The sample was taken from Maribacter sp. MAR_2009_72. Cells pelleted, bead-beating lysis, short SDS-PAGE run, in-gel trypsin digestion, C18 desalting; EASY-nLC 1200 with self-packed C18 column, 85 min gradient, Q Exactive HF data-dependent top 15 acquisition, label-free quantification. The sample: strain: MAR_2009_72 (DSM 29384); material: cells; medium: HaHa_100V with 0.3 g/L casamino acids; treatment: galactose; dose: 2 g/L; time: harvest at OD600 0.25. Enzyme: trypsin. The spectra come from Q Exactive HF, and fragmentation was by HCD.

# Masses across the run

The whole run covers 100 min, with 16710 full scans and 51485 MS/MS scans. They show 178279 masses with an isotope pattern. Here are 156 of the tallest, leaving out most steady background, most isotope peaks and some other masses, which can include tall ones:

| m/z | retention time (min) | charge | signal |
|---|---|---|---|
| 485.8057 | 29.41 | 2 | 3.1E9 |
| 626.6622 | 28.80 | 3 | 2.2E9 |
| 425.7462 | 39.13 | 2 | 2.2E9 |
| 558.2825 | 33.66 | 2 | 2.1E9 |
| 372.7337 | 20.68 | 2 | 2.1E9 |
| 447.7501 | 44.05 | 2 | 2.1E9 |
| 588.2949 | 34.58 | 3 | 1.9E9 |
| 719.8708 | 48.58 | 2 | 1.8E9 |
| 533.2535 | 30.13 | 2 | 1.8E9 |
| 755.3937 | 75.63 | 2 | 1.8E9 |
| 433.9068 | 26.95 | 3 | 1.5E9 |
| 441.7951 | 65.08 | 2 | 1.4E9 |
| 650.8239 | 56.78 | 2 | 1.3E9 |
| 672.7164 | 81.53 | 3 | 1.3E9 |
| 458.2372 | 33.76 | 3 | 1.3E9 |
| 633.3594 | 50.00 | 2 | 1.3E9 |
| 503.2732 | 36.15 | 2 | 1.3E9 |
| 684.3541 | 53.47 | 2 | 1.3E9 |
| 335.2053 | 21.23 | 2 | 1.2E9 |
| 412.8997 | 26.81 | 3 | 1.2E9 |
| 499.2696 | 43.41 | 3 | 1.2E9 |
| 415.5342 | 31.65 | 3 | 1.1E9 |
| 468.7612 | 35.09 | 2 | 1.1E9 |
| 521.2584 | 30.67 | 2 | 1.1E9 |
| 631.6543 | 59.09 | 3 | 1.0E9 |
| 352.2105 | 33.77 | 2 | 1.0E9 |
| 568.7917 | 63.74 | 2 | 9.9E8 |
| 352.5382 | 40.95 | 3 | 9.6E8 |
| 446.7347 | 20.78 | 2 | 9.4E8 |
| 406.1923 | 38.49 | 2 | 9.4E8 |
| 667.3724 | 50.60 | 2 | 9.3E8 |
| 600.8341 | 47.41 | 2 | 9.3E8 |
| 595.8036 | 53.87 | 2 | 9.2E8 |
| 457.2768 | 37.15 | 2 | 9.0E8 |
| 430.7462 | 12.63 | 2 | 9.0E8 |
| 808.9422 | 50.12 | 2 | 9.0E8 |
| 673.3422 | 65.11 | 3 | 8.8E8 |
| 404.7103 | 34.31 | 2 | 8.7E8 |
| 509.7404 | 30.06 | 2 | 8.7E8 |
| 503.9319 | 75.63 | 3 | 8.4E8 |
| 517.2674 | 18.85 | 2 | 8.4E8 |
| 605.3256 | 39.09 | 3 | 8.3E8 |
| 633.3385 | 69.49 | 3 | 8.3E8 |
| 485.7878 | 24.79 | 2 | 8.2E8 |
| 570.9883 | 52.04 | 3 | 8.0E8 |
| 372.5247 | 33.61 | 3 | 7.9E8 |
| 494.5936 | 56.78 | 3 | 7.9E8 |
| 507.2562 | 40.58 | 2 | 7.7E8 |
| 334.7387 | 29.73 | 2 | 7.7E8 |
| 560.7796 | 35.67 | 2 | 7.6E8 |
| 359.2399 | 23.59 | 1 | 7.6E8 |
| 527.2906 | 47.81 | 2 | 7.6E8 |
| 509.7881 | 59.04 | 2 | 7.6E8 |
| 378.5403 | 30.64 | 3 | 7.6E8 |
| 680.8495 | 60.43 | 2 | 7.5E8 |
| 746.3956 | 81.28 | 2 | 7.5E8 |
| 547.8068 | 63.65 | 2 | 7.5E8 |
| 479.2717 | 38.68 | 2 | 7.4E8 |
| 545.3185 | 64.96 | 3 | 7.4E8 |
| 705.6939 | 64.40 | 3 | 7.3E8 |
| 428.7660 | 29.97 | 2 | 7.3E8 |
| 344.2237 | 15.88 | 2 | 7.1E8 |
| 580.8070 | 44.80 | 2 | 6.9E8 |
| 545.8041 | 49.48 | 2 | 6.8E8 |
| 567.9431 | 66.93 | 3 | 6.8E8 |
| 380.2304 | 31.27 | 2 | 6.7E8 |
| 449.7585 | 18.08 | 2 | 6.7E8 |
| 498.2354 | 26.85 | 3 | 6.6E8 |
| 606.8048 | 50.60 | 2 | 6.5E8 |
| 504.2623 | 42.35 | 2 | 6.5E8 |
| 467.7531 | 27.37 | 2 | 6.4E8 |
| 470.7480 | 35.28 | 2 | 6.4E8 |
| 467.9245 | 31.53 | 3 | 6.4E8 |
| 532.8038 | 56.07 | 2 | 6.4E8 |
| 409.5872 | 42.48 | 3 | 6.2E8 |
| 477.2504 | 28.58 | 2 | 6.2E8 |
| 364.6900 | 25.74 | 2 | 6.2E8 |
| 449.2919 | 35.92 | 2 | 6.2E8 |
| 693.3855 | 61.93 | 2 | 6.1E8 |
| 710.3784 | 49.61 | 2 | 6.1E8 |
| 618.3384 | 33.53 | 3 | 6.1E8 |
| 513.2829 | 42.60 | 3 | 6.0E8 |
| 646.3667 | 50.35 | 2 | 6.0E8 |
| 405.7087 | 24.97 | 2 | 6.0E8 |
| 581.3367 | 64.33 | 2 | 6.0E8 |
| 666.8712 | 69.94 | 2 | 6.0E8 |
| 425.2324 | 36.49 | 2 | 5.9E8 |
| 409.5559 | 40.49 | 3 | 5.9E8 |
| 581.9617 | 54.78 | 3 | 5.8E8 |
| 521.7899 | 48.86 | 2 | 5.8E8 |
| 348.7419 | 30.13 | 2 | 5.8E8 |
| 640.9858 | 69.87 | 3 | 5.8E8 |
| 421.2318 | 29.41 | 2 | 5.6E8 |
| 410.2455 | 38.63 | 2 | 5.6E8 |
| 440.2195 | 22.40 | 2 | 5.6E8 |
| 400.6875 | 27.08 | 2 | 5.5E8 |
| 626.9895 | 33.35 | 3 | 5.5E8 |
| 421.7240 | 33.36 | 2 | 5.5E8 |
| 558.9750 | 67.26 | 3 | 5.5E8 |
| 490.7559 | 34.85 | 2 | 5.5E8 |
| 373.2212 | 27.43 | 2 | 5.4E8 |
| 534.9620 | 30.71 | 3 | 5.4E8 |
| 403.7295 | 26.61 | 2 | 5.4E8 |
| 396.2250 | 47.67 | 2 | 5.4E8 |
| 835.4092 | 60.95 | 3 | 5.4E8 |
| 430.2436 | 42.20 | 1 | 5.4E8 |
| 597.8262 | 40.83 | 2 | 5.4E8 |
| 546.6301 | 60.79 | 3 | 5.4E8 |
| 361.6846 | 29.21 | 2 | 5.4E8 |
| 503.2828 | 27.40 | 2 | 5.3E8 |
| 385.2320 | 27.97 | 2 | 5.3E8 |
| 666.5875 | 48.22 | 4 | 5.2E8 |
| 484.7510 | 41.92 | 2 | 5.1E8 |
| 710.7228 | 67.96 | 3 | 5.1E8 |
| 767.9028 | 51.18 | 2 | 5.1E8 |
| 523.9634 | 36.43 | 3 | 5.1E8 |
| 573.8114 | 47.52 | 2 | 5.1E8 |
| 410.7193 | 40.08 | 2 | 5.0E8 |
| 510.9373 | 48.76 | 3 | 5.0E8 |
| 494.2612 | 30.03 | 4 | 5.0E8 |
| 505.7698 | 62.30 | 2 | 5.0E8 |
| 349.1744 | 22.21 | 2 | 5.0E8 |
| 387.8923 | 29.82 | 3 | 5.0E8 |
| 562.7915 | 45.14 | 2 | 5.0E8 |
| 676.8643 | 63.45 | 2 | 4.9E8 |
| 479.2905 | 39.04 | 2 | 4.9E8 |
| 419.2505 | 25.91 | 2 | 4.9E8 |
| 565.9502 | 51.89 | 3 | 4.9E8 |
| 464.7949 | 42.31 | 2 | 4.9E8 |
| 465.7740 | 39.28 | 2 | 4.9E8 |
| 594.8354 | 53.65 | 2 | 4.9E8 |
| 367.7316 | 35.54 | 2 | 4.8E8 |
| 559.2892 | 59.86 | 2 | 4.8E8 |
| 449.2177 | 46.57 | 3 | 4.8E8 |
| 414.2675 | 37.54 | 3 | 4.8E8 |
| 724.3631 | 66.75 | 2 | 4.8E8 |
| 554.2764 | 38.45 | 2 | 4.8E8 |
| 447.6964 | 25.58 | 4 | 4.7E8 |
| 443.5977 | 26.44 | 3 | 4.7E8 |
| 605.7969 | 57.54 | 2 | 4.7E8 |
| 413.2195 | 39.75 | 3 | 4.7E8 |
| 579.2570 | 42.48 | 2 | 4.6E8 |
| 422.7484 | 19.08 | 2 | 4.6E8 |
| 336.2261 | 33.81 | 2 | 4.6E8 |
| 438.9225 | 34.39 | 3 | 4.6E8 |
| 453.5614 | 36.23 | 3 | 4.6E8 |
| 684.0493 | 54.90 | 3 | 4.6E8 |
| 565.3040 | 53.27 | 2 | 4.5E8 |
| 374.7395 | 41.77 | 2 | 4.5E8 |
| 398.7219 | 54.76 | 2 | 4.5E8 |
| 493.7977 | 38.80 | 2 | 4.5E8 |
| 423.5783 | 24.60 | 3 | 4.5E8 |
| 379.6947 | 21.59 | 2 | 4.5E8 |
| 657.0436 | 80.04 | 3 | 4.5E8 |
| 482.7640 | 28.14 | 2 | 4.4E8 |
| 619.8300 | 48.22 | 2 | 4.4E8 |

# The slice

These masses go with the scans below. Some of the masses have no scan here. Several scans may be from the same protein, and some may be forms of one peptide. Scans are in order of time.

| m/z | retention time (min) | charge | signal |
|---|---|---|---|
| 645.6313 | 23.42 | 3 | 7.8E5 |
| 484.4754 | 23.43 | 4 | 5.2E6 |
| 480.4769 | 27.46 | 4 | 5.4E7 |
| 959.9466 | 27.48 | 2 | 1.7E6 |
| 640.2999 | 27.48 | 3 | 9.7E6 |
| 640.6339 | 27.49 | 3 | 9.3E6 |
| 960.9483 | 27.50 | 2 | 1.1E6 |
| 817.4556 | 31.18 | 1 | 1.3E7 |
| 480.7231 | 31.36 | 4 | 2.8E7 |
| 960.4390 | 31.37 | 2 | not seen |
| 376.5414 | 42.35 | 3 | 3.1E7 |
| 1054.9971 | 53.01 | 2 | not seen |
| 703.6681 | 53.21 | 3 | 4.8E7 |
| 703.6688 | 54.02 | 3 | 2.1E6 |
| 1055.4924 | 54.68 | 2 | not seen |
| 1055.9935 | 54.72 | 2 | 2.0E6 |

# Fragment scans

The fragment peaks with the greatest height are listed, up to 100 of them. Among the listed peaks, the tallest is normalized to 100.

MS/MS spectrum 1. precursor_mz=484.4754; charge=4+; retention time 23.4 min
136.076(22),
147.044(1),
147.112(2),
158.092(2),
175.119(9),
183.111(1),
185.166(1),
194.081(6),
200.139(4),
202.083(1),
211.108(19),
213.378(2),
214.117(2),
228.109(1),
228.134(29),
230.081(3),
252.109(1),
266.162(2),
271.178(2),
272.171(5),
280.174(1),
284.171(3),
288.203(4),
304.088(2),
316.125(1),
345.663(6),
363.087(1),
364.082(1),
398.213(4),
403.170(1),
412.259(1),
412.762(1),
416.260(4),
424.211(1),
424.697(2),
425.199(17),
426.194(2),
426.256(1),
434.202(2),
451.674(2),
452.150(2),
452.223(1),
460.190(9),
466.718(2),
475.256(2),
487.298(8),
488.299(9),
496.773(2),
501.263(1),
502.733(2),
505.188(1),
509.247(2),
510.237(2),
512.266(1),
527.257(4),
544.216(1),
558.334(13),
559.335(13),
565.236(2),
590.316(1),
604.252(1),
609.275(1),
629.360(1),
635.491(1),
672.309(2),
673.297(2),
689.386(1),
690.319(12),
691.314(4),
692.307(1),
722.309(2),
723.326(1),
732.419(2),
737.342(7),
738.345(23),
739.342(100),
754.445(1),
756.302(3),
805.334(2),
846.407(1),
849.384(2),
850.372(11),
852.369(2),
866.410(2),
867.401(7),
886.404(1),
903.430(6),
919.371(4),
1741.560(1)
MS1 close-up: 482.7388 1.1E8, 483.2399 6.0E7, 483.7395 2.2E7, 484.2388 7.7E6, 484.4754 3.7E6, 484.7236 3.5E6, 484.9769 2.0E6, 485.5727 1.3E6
Match: YM(+15.99)GHVSNNIGGVYENHK (firm, 99%)
Peak assignments: 147.112: y1, 284.171: y2, 398.213: y3, 527.257: y4, 690.319: y5, 345.663: y5^2, 846.407: y7, 903.430: y8, 452.223: y8^2, 886.404: y16^2, 505.188: b4, 604.252: b5, 805.334: b7, 403.170: b7^2, 919.371: b8, 460.190: b8^2, 266.162: y2-H2O, 509.247: y4-H2O, 672.309: y5-H2O, 673.297: y5-NH3, 451.674: b8-NH3^2, 565.236: b11-NH3^2, 214.117: int(GGV), 228.134: int(IGG), 316.125: int(SNN), 544.216: int(YENH), 136.076: immonium Y

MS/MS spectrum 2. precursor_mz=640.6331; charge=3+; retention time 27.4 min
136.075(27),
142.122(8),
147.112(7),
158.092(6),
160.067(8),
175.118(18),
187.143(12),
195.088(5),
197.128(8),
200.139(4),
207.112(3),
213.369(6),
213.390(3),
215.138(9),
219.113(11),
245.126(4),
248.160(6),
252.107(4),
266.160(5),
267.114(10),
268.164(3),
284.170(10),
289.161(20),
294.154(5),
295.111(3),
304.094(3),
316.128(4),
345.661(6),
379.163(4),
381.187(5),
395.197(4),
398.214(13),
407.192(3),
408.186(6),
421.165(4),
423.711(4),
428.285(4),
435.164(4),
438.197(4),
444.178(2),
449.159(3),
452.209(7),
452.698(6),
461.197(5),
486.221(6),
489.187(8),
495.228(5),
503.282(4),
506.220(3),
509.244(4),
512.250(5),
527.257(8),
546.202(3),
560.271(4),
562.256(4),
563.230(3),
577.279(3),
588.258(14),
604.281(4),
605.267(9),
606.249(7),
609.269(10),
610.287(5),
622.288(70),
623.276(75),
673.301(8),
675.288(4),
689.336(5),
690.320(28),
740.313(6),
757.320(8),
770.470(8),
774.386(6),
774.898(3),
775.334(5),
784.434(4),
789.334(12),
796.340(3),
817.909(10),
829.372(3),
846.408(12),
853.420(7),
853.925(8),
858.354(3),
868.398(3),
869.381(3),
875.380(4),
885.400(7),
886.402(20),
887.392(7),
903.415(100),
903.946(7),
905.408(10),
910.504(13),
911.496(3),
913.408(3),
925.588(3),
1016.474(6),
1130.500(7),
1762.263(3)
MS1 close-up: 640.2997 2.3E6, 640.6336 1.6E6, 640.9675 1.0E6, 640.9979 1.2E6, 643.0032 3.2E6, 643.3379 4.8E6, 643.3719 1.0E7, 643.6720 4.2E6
Match: YMGHVSNNIGGVYENHK as its M+1 isotope (firm, 98%)
Peak assignments: 147.112: y1, 284.170: y2, 398.214: y3, 527.257: y4, 690.320: y5, 345.661: y5^2, 395.197: y6^2, 846.408: y7, 423.711: y7^2, 295.111: b2, 489.187: b4, 588.258: b5, 675.288: b6, 789.334: b7, 1130.500: b11, 266.160: y2-H2O, 381.187: y3-NH3, 509.244: y4-H2O, 673.301: y5-NH3, 829.372: y7-NH3, 886.402: y8-NH3, 267.114: a2, 461.197: a4, 294.154: int(GHV), 506.220: int(VYEN), 136.075: immonium Y

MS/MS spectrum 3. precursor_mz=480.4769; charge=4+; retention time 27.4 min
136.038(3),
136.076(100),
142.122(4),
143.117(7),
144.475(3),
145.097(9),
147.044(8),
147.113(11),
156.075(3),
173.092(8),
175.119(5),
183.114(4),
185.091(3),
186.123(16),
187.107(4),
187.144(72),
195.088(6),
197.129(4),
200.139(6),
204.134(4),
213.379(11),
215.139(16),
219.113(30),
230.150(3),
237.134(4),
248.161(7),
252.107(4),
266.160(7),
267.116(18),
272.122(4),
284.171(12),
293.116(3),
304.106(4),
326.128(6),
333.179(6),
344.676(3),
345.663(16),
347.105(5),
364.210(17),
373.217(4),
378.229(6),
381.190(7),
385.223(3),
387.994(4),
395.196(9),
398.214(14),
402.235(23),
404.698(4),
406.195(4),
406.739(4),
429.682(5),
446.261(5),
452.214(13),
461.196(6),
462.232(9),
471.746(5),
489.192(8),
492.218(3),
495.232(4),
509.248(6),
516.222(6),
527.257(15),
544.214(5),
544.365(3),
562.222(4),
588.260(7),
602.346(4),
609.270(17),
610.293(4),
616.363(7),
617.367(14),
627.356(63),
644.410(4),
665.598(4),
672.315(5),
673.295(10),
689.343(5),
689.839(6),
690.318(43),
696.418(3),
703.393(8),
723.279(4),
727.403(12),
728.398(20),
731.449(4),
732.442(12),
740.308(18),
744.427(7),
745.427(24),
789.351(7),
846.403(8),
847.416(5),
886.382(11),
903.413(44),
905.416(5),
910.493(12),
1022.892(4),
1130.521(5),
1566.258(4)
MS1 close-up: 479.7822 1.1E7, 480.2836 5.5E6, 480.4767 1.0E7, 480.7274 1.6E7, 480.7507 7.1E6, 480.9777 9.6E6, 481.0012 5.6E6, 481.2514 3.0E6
Compared with scan 1, the neutral mass is about 15.99 Da lighter. Recurring here: that scan's y1, y2, y3, y4, y5, y5^2, y7 and y8^2. Shifted by that mass: scan 1's b4 to 489.192, b5 to 588.260.
Match: YMGHVSNNIGGVYENHK (firm, 99%)
Peak assignments: 147.113: y1, 284.171: y2, 398.214: y3, 527.257: y4, 690.318: y5, 345.663: y5^2, 395.196: y6^2, 846.403: y7, 452.214: y8^2, 489.192: b4, 588.260: b5, 1130.521: b11, 266.160: y2-H2O, 381.190: y3-NH3, 509.248: y4-H2O, 672.315: y5-H2O, 673.295: y5-NH3, 267.116: a2, 461.196: a4, 326.128: int(MGH), 544.214: int(YENH), 136.076: immonium Y

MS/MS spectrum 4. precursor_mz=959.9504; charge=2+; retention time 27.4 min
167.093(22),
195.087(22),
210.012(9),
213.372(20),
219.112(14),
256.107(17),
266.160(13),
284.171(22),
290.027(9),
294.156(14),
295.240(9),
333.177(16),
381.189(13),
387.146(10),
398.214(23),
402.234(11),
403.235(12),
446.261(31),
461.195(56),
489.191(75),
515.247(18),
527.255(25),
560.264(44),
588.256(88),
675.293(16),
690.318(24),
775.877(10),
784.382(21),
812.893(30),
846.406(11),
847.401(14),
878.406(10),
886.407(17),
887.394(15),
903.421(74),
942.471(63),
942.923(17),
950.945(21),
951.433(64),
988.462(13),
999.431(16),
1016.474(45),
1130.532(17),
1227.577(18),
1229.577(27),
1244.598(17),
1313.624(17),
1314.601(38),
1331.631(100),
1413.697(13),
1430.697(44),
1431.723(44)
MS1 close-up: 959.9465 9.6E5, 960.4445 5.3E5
Same neutral mass as scan 3, in a different charge state and at about the same time. The peaks in common include scan 3's b4, b5, y2, y3, y4, y5 and y7.
Match: YMGHVSNNIGGVYENHK (firm, 99%)
Peak assignments: 284.171: y2, 398.214: y3, 527.255: y4, 690.318: y5, 846.406: y7, 903.421: y8, 1244.598: y11, 1331.631: y12, 1430.697: y13, 784.382: y14^2, 812.893: y15^2, 878.406: y16^2, 489.191: b4, 588.256: b5, 675.293: b6, 1229.577: b12, 266.160: y2-H2O, 381.189: y3-NH3, 886.407: y8-NH3, 1227.577: y11-NH3, 1313.624: y12-H2O, 1314.601: y12-NH3, 775.877: y14-NH3^2, 999.431: b9-NH3, 461.195: a4, 560.264: a5, 950.945: parent-H2O^2, 951.433: parent-NH3^2, 167.093: int(GH-CO), 195.087: int(GH), 294.156: int(GHV)

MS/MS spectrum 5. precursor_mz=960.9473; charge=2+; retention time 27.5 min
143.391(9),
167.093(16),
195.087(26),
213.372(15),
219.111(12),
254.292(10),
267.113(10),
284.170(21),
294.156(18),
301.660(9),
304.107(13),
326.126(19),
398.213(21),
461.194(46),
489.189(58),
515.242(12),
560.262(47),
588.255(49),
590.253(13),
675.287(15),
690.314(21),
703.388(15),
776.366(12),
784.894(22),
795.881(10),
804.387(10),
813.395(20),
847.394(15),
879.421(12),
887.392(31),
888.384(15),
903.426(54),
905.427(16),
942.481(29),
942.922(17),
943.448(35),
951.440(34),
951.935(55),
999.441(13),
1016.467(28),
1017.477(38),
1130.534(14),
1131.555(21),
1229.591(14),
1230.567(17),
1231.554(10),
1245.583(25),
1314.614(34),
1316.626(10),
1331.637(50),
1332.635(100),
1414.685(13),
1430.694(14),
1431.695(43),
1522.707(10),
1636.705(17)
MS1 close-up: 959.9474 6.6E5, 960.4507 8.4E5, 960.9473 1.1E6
Match: YMGHVSNNIGGVYENHK as its M+2 isotope (good, 90%)
Peak assignments: 284.170: y2, 398.213: y3, 690.314: y5, 903.426: y8, 1331.637: y12, 1430.694: y13, 489.189: b4, 588.255: b5, 675.287: b6, 1016.467: b9, 1314.614: y12-NH3, 804.387: y15-NH3^2, 999.441: b9-NH3, 267.113: a2, 461.194: a4, 560.262: a5, 951.440: parent-NH3^2, 294.156: int(GHV), 326.126: int(MGH), 951.935: parent-NH3^2 13C, 1017.477: b9 13C, 1332.635: y12 13C, 1431.695: y13 13C

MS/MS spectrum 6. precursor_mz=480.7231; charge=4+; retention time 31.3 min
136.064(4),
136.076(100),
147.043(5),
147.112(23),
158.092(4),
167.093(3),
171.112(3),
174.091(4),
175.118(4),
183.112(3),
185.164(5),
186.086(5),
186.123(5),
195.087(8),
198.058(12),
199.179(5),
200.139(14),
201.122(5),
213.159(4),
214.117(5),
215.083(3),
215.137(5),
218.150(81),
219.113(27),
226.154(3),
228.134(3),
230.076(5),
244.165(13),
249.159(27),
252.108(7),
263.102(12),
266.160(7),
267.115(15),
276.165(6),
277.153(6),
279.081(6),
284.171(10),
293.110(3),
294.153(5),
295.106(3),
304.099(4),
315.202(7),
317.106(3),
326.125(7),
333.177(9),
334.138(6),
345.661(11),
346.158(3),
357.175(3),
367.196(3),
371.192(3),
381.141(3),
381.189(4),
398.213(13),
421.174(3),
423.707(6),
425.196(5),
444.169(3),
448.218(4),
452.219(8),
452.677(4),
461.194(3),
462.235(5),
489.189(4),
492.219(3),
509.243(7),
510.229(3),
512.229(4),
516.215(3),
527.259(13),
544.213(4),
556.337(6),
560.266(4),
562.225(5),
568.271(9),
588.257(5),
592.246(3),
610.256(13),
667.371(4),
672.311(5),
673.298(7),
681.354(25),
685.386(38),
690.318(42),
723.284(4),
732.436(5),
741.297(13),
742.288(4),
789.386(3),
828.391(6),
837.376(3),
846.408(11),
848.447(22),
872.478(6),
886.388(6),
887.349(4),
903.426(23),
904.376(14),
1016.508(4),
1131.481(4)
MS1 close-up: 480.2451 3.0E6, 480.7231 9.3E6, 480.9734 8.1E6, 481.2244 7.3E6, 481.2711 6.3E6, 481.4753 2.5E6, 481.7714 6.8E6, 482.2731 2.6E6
Against scan 4, this peptide measures about 0.98 Da heavier. The peaks in common include scan 4's b4, b5, y2, y3, y4, y5, y7 and y8.
Match: YMGHVSNN(+0.98)IGGVYENHK (tentative, 55%) or YMGHVSN(+0.98)NIGGVYENHK (tentative, 45%)
Peak assignments for the first candidate: 147.112: y1, 284.171: y2, 398.213: y3, 527.259: y4, 690.318: y5, 345.661: y5^2, 789.386: y6, 846.408: y7, 423.707: y7^2, 903.426: y8, 452.219: y8^2, 1016.508: y9, 295.106: b2, 489.189: b4, 588.257: b5, 452.677: b8^2, 1131.481: b11, 266.160: y2-H2O, 381.189: y3-NH3, 509.243: y4-H2O, 510.229: y4-NH3, 672.311: y5-H2O, 673.298: y5-NH3, 828.391: y7-H2O, 444.169: b8-NH3^2, 267.115: a2, 461.194: a4, 560.266: a5, 214.117: int(GGV), 228.134: int(IGG), 294.153: int(GHV), 317.106: int(SNN(+0.98)), 326.125: int(MGH), 425.196: int(MGHV), 544.213: int(YENH), 136.076: immonium Y

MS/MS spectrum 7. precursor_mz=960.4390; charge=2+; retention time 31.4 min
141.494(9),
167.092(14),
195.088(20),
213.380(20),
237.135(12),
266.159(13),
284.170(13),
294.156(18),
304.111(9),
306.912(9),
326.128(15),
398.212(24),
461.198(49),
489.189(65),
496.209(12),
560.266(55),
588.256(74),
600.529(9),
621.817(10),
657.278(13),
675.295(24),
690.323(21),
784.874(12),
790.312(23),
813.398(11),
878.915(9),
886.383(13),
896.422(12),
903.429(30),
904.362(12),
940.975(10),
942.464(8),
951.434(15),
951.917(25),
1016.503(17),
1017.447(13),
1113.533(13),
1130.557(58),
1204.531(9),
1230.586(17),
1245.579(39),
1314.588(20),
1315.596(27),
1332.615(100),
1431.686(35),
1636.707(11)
Relative to scan 4, the neutral mass is about 0.98 Da heavier. Recurring here: scan 4's b4, b5, b6, y2, y3, y5 and y8. Shifted by that mass, divided by the ion's charge: that scan's y11 to 1245.579, y12 to 1332.615, y13 to 1431.686, y14^2 to 784.874, y15^2 to 813.398.
Match: YMGHVSN(+0.98)NIGGVYENHK (firm, 98%)
Peak assignments: 284.170: y2, 398.212: y3, 690.323: y5, 903.429: y8, 1016.503: y9, 1130.557: y10, 1245.579: y11, 1332.615: y12, 1431.686: y13, 784.874: y14^2, 813.398: y15^2, 878.915: y16^2, 489.189: b4, 588.256: b5, 675.295: b6, 790.312: b7, 904.362: b8, 1017.447: b9, 1636.707: b15, 266.159: y2-H2O, 1113.533: y10-NH3, 1314.588: y12-H2O, 1315.596: y12-NH3, 657.278: b6-H2O, 461.198: a4, 560.266: a5, 951.434: parent-H2O^2, 951.917: parent-NH3^2, 167.092: int(GH-CO), 195.088: int(GH), 237.135: int(HV), 294.156: int(GHV), 326.128: int(MGH)

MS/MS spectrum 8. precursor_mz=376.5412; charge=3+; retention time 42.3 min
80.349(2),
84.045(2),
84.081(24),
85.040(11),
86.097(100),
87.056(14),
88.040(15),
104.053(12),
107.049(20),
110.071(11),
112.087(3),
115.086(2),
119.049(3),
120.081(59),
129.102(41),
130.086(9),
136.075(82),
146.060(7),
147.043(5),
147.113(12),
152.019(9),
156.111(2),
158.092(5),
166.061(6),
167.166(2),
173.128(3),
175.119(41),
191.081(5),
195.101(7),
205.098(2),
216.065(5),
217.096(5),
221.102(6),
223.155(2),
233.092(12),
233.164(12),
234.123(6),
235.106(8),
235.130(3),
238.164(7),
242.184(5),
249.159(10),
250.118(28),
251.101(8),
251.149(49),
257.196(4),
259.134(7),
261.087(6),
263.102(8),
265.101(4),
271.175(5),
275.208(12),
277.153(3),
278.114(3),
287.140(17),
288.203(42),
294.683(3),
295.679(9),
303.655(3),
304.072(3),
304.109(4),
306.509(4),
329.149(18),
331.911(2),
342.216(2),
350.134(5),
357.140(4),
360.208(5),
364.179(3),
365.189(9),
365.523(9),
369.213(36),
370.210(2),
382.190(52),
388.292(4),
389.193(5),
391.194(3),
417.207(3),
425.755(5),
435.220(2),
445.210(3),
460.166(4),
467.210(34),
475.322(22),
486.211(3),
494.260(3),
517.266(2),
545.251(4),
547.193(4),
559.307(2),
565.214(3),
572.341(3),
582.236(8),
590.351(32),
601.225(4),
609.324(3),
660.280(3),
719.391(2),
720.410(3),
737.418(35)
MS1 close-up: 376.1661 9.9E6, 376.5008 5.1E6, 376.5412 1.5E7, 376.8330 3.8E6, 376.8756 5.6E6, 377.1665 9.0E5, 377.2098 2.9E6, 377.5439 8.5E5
Match: NYIFDSIKK (firm, 99%)
Peak assignments: 147.113: y1, 275.208: y2, 388.292: y3, 475.322: y4, 238.164: y4^2, 590.351: y5, 295.679: y5^2, 737.418: y6, 369.213: y6^2, 425.755: y7^2, 278.114: b2, 391.194: b3, 129.102: y1-H2O, 130.086: y1-NH3, 257.196: y2-H2O, 572.341: y5-H2O, 360.208: y6-H2O^2, 261.087: b2-NH3, 87.056: a1, 250.118: a2, 235.106: int(FD-CO), 242.184: int(IK), 249.159: int(YI-CO), 263.102: int(FD), 277.153: int(YI), 350.134: int(FDS), 84.081: immonium K-NH3, 86.097: immonium L/I, 88.040: immonium D, 120.081: immonium F, 136.075: immonium Y

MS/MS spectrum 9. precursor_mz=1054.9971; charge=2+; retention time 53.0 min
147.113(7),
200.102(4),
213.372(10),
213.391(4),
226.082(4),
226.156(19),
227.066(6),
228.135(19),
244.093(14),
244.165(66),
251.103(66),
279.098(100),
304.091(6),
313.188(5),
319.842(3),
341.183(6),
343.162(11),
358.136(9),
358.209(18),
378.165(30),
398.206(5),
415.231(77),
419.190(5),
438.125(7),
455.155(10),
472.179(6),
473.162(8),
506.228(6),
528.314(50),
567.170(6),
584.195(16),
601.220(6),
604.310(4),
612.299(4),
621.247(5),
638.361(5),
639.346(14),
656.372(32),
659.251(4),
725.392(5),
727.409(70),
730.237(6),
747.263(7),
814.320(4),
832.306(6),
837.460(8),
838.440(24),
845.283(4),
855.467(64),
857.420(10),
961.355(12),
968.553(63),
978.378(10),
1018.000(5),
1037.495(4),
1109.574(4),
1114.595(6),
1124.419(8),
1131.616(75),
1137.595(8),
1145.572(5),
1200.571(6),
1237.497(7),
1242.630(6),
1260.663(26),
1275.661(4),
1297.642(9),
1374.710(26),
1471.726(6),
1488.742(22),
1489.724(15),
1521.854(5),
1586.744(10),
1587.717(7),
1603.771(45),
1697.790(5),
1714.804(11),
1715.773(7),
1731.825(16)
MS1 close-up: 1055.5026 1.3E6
Match: DYVQDNNEYLQAQIGNPK (firm, 99%)
Peak assignments: 147.113: y1, 244.165: y2, 358.209: y3, 415.231: y4, 528.314: y5, 656.372: y6, 727.409: y7, 855.467: y8, 968.553: y9, 1131.616: y10, 1260.663: y11, 1374.710: y12, 1488.742: y13, 1603.771: y14, 1731.825: y15, 279.098: b2, 378.165: b3, 506.228: b4, 621.247: b5, 978.378: b8, 226.156: y2-H2O, 341.183: y3-NH3, 398.206: y4-NH3, 639.346: y6-NH3, 838.440: y8-NH3, 1114.595: y10-NH3, 1471.726: y13-NH3, 1586.744: y14-NH3, 1714.804: y15-NH3, 857.420: y15-H2O^2, 832.306: b7-NH3, 961.355: b8-NH3, 1124.419: b9-NH3, 1237.497: b10-NH3, 251.103: a2, 200.102: int(QA), 228.135: int(VQ), 244.093: int(QD), 313.188: int(LQA), 343.162: int(VQD), 358.136: int(QDN), 472.179: int(QDNN), 473.162: int(DNNE)

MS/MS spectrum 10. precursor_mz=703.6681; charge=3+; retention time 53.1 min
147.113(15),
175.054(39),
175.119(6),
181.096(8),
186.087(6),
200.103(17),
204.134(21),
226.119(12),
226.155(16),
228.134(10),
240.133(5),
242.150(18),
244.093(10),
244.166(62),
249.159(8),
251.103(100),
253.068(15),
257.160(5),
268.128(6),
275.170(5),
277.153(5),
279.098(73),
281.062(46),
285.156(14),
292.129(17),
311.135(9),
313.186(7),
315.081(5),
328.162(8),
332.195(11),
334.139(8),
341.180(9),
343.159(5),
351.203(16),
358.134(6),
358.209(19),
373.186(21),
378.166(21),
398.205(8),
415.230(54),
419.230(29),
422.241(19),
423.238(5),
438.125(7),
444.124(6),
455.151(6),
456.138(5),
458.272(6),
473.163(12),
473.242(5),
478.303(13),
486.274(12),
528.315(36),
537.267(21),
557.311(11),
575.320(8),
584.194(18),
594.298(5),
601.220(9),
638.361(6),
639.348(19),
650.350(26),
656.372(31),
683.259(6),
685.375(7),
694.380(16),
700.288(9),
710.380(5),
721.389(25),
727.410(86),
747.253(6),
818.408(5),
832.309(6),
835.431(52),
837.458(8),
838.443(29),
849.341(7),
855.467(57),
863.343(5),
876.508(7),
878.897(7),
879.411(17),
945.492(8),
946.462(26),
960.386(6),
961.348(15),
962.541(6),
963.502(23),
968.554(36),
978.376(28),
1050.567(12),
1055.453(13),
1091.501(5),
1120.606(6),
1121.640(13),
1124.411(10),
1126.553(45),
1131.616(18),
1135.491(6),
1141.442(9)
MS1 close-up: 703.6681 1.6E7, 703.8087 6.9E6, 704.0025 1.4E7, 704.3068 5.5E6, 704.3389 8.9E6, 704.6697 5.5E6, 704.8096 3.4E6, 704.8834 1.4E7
Same neutral mass as scan 9, in a different charge state and at about the same time. The peaks in common include that scan's y3, y4, y5, y6, y7, y8, y9 and y10.
Match: DYVQDNNEYLQAQIGNPK (firm, 99%)
Peak assignments: 147.113: y1, 244.166: y2, 358.209: y3, 415.230: y4, 528.315: y5, 656.372: y6, 727.410: y7, 855.467: y8, 968.554: y9, 1131.616: y10, 279.098: b2, 378.166: b3, 849.341: b7, 978.376: b8, 1141.442: b9, 226.155: y2-H2O, 341.180: y3-NH3, 398.205: y4-NH3, 639.348: y6-NH3, 710.380: y7-NH3, 838.443: y8-NH3, 832.309: b7-NH3, 961.348: b8-NH3, 1124.411: b9-NH3, 251.103: a2, 200.103: int(QA), 228.134: int(VQ), 242.150: int(LQ), 244.093: int(QD), 249.159: int(YL-CO), 277.153: int(YL), 285.156: int(IGN), 313.186: int(LQA), 328.162: int(QAQ), 343.159: int(VQD), 358.134: int(QDN), 473.163: int(DNNE)

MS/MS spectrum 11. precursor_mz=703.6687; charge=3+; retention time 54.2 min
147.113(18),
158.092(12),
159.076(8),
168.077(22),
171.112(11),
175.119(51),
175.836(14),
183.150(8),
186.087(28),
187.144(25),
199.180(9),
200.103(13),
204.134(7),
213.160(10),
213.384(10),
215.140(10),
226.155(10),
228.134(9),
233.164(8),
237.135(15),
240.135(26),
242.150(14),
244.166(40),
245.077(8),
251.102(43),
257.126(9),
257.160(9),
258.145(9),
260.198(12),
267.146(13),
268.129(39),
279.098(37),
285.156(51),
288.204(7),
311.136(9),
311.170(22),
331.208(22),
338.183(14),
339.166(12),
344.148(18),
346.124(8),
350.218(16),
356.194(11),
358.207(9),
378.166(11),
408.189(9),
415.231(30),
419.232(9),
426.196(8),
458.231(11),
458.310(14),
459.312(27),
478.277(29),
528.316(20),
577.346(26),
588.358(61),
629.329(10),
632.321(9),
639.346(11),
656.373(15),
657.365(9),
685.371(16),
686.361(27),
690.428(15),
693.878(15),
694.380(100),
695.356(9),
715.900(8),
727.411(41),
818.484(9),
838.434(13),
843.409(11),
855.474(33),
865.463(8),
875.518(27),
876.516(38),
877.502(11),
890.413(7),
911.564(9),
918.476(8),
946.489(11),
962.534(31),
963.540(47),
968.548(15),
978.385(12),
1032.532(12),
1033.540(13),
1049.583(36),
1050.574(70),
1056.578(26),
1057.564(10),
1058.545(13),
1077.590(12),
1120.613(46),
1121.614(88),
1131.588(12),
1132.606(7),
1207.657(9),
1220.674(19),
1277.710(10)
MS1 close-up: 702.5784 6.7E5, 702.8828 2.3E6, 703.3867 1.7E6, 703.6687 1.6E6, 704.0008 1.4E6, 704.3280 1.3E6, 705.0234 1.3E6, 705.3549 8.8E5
Same precursor as scan 10. Shared peaks include scan 10's y2, y3, y4, y5, y6, y7, y8 and y9.
Match: DYVQDNNEYLQAQIGNPK (firm, 99%)
Peak assignments: 147.113: y1, 244.166: y2, 358.207: y3, 415.231: y4, 528.316: y5, 656.373: y6, 727.411: y7, 855.474: y8, 968.548: y9, 279.098: b2, 378.166: b3, 978.385: b8, 226.155: y2-H2O, 639.346: y6-NH3, 838.434: y8-NH3, 251.102: a2
Likely co-fragmented peptide: QGVASSGQIVFGVR/2 at m/z 702.89, with 175.119: y1, 186.087: b2, 285.156: b3, 331.208: y3, 356.194: b4, 478.277: y4, 577.346: y5, 690.428: y6, 818.484: y7, 1049.583: y10, 1120.613: y11, 1131.588: b12

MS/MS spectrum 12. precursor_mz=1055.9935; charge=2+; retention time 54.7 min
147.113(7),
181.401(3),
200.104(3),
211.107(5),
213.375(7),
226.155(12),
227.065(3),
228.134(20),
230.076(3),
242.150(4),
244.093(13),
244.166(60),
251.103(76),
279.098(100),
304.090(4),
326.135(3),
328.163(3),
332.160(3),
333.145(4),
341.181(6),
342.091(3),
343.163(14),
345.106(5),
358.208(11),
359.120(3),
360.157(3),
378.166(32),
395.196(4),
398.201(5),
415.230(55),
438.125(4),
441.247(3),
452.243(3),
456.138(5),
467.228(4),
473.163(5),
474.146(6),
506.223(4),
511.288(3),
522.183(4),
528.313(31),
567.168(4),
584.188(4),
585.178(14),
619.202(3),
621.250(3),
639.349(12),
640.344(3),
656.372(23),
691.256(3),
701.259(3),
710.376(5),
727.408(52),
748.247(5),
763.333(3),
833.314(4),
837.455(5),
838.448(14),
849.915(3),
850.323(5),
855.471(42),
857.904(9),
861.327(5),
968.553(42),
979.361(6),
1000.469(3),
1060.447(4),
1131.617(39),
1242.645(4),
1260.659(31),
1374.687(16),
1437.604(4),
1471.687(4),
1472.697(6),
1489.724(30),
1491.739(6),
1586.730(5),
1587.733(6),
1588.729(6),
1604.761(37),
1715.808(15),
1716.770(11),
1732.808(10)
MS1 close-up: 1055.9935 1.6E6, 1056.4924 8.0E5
Match: DYVQDN(+0.98)NEYLQAQIGNPK as its M+1 isotope (good, 85%) or DYVQDNN(+0.98)EYLQAQIGNPK as its M+1 isotope (speculative, 5%)
Peak assignments for the first candidate: 147.113: y1, 244.166: y2, 358.208: y3, 415.230: y4, 528.313: y5, 656.372: y6, 727.408: y7, 855.471: y8, 968.553: y9, 1131.617: y10, 1260.659: y11, 1489.724: y13, 1604.761: y14, 1732.808: y15, 279.098: b2, 378.166: b3, 506.223: b4, 621.250: b5, 850.323: b7, 979.361: b8, 226.155: y2-H2O, 341.181: y3-NH3, 398.201: y4-NH3, 511.288: y5-NH3, 639.349: y6-NH3, 710.376: y7-NH3, 838.448: y8-NH3, 1242.645: y11-H2O, 1472.697: y13-NH3, 1586.730: y14-H2O, 1587.733: y14-NH3, 857.904: y15-H2O^2, 360.157: b3-H2O, 251.103: a2, 200.104: int(QA), 228.134: int(VQ), 230.076: int(N(+0.98)N), 242.150: int(LQ), 244.093: int(QD), 328.163: int(QAQ), 343.163: int(VQD), 345.106: int(DN(+0.98)N), 359.120: int(QDN(+0.98)), 441.247: int(LQAQ), 473.163: int(QDN(+0.98)N), 474.146: int(DN(+0.98)NE), 522.183: int(N(+0.98)NEY), 1588.729: y14-NH3 13C

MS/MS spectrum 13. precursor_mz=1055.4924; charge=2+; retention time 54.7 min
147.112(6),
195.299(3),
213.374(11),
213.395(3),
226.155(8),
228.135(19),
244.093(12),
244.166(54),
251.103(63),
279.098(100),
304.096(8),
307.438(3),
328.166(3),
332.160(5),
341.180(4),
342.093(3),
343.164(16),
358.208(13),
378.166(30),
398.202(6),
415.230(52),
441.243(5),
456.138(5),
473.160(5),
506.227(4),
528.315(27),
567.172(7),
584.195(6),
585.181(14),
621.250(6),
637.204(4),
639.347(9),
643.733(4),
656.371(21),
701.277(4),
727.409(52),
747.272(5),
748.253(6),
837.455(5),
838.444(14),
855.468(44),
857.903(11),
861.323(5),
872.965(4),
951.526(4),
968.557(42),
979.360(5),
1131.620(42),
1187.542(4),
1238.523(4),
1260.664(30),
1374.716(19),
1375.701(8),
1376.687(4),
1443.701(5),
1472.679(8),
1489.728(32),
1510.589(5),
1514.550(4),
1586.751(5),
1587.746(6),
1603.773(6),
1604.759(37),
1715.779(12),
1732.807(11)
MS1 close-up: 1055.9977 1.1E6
Compared with scan 11, the neutral mass is about 0.99 Da heavier. Shared peaks include scan 11's y2, y3, y4, y5, y6, y7, y8 and y9. Shifted by that mass: that scan's b8 to 979.360.
Match: DYVQDN(+0.98)NEYLQAQIGNPK (fair, 65%) or DYVQDNN(+0.98)EYLQAQIGNPK (speculative, 30%)
Peak assignments for the first candidate: 147.112: y1, 244.166: y2, 358.208: y3, 415.230: y4, 528.315: y5, 656.371: y6, 727.409: y7, 855.468: y8, 968.557: y9, 1131.620: y10, 1260.664: y11, 1374.716: y12, 1489.728: y13, 1604.759: y14, 1732.807: y15, 279.098: b2, 378.166: b3, 506.227: b4, 621.250: b5, 979.360: b8, 226.155: y2-H2O, 341.180: y3-NH3, 398.202: y4-NH3, 639.347: y6-NH3, 838.444: y8-NH3, 951.526: y9-NH3, 1586.751: y14-H2O, 1587.746: y14-NH3, 1715.779: y15-NH3, 857.903: y15-H2O^2, 251.103: a2, 228.135: int(VQ), 244.093: int(QD), 343.164: int(VQD), 441.243: int(LQAQ), 473.160: int(QDN(+0.98)N)

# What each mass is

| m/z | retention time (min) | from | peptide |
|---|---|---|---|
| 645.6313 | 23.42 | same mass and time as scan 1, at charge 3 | YM(+15.99)GHVSNNIGGVYENHK |
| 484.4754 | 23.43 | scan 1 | YM(+15.99)GHVSNNIGGVYENHK |
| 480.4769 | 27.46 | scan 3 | YMGHVSNNIGGVYENHK |
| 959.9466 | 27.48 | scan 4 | YMGHVSNNIGGVYENHK |
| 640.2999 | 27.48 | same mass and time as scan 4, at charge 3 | YMGHVSNNIGGVYENHK |
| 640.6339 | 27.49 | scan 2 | YMGHVSNNIGGVYENHK as its M+1 isotope |
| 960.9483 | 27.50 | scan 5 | YMGHVSNNIGGVYENHK as its M+2 isotope |
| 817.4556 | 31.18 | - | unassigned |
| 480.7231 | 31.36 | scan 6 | YMGHVSNN(+0.98)IGGVYENHK (site uncertain) |
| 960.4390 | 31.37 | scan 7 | YMGHVSN(+0.98)NIGGVYENHK |
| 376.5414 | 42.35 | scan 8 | NYIFDSIKK |
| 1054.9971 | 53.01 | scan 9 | DYVQDNNEYLQAQIGNPK |
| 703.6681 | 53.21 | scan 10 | DYVQDNNEYLQAQIGNPK |
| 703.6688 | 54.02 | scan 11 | DYVQDNNEYLQAQIGNPK |
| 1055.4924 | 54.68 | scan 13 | DYVQDN(+0.98)NEYLQAQIGNPK (site uncertain) |
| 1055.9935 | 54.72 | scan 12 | DYVQDN(+0.98)NEYLQAQIGNPK as its M+1 isotope |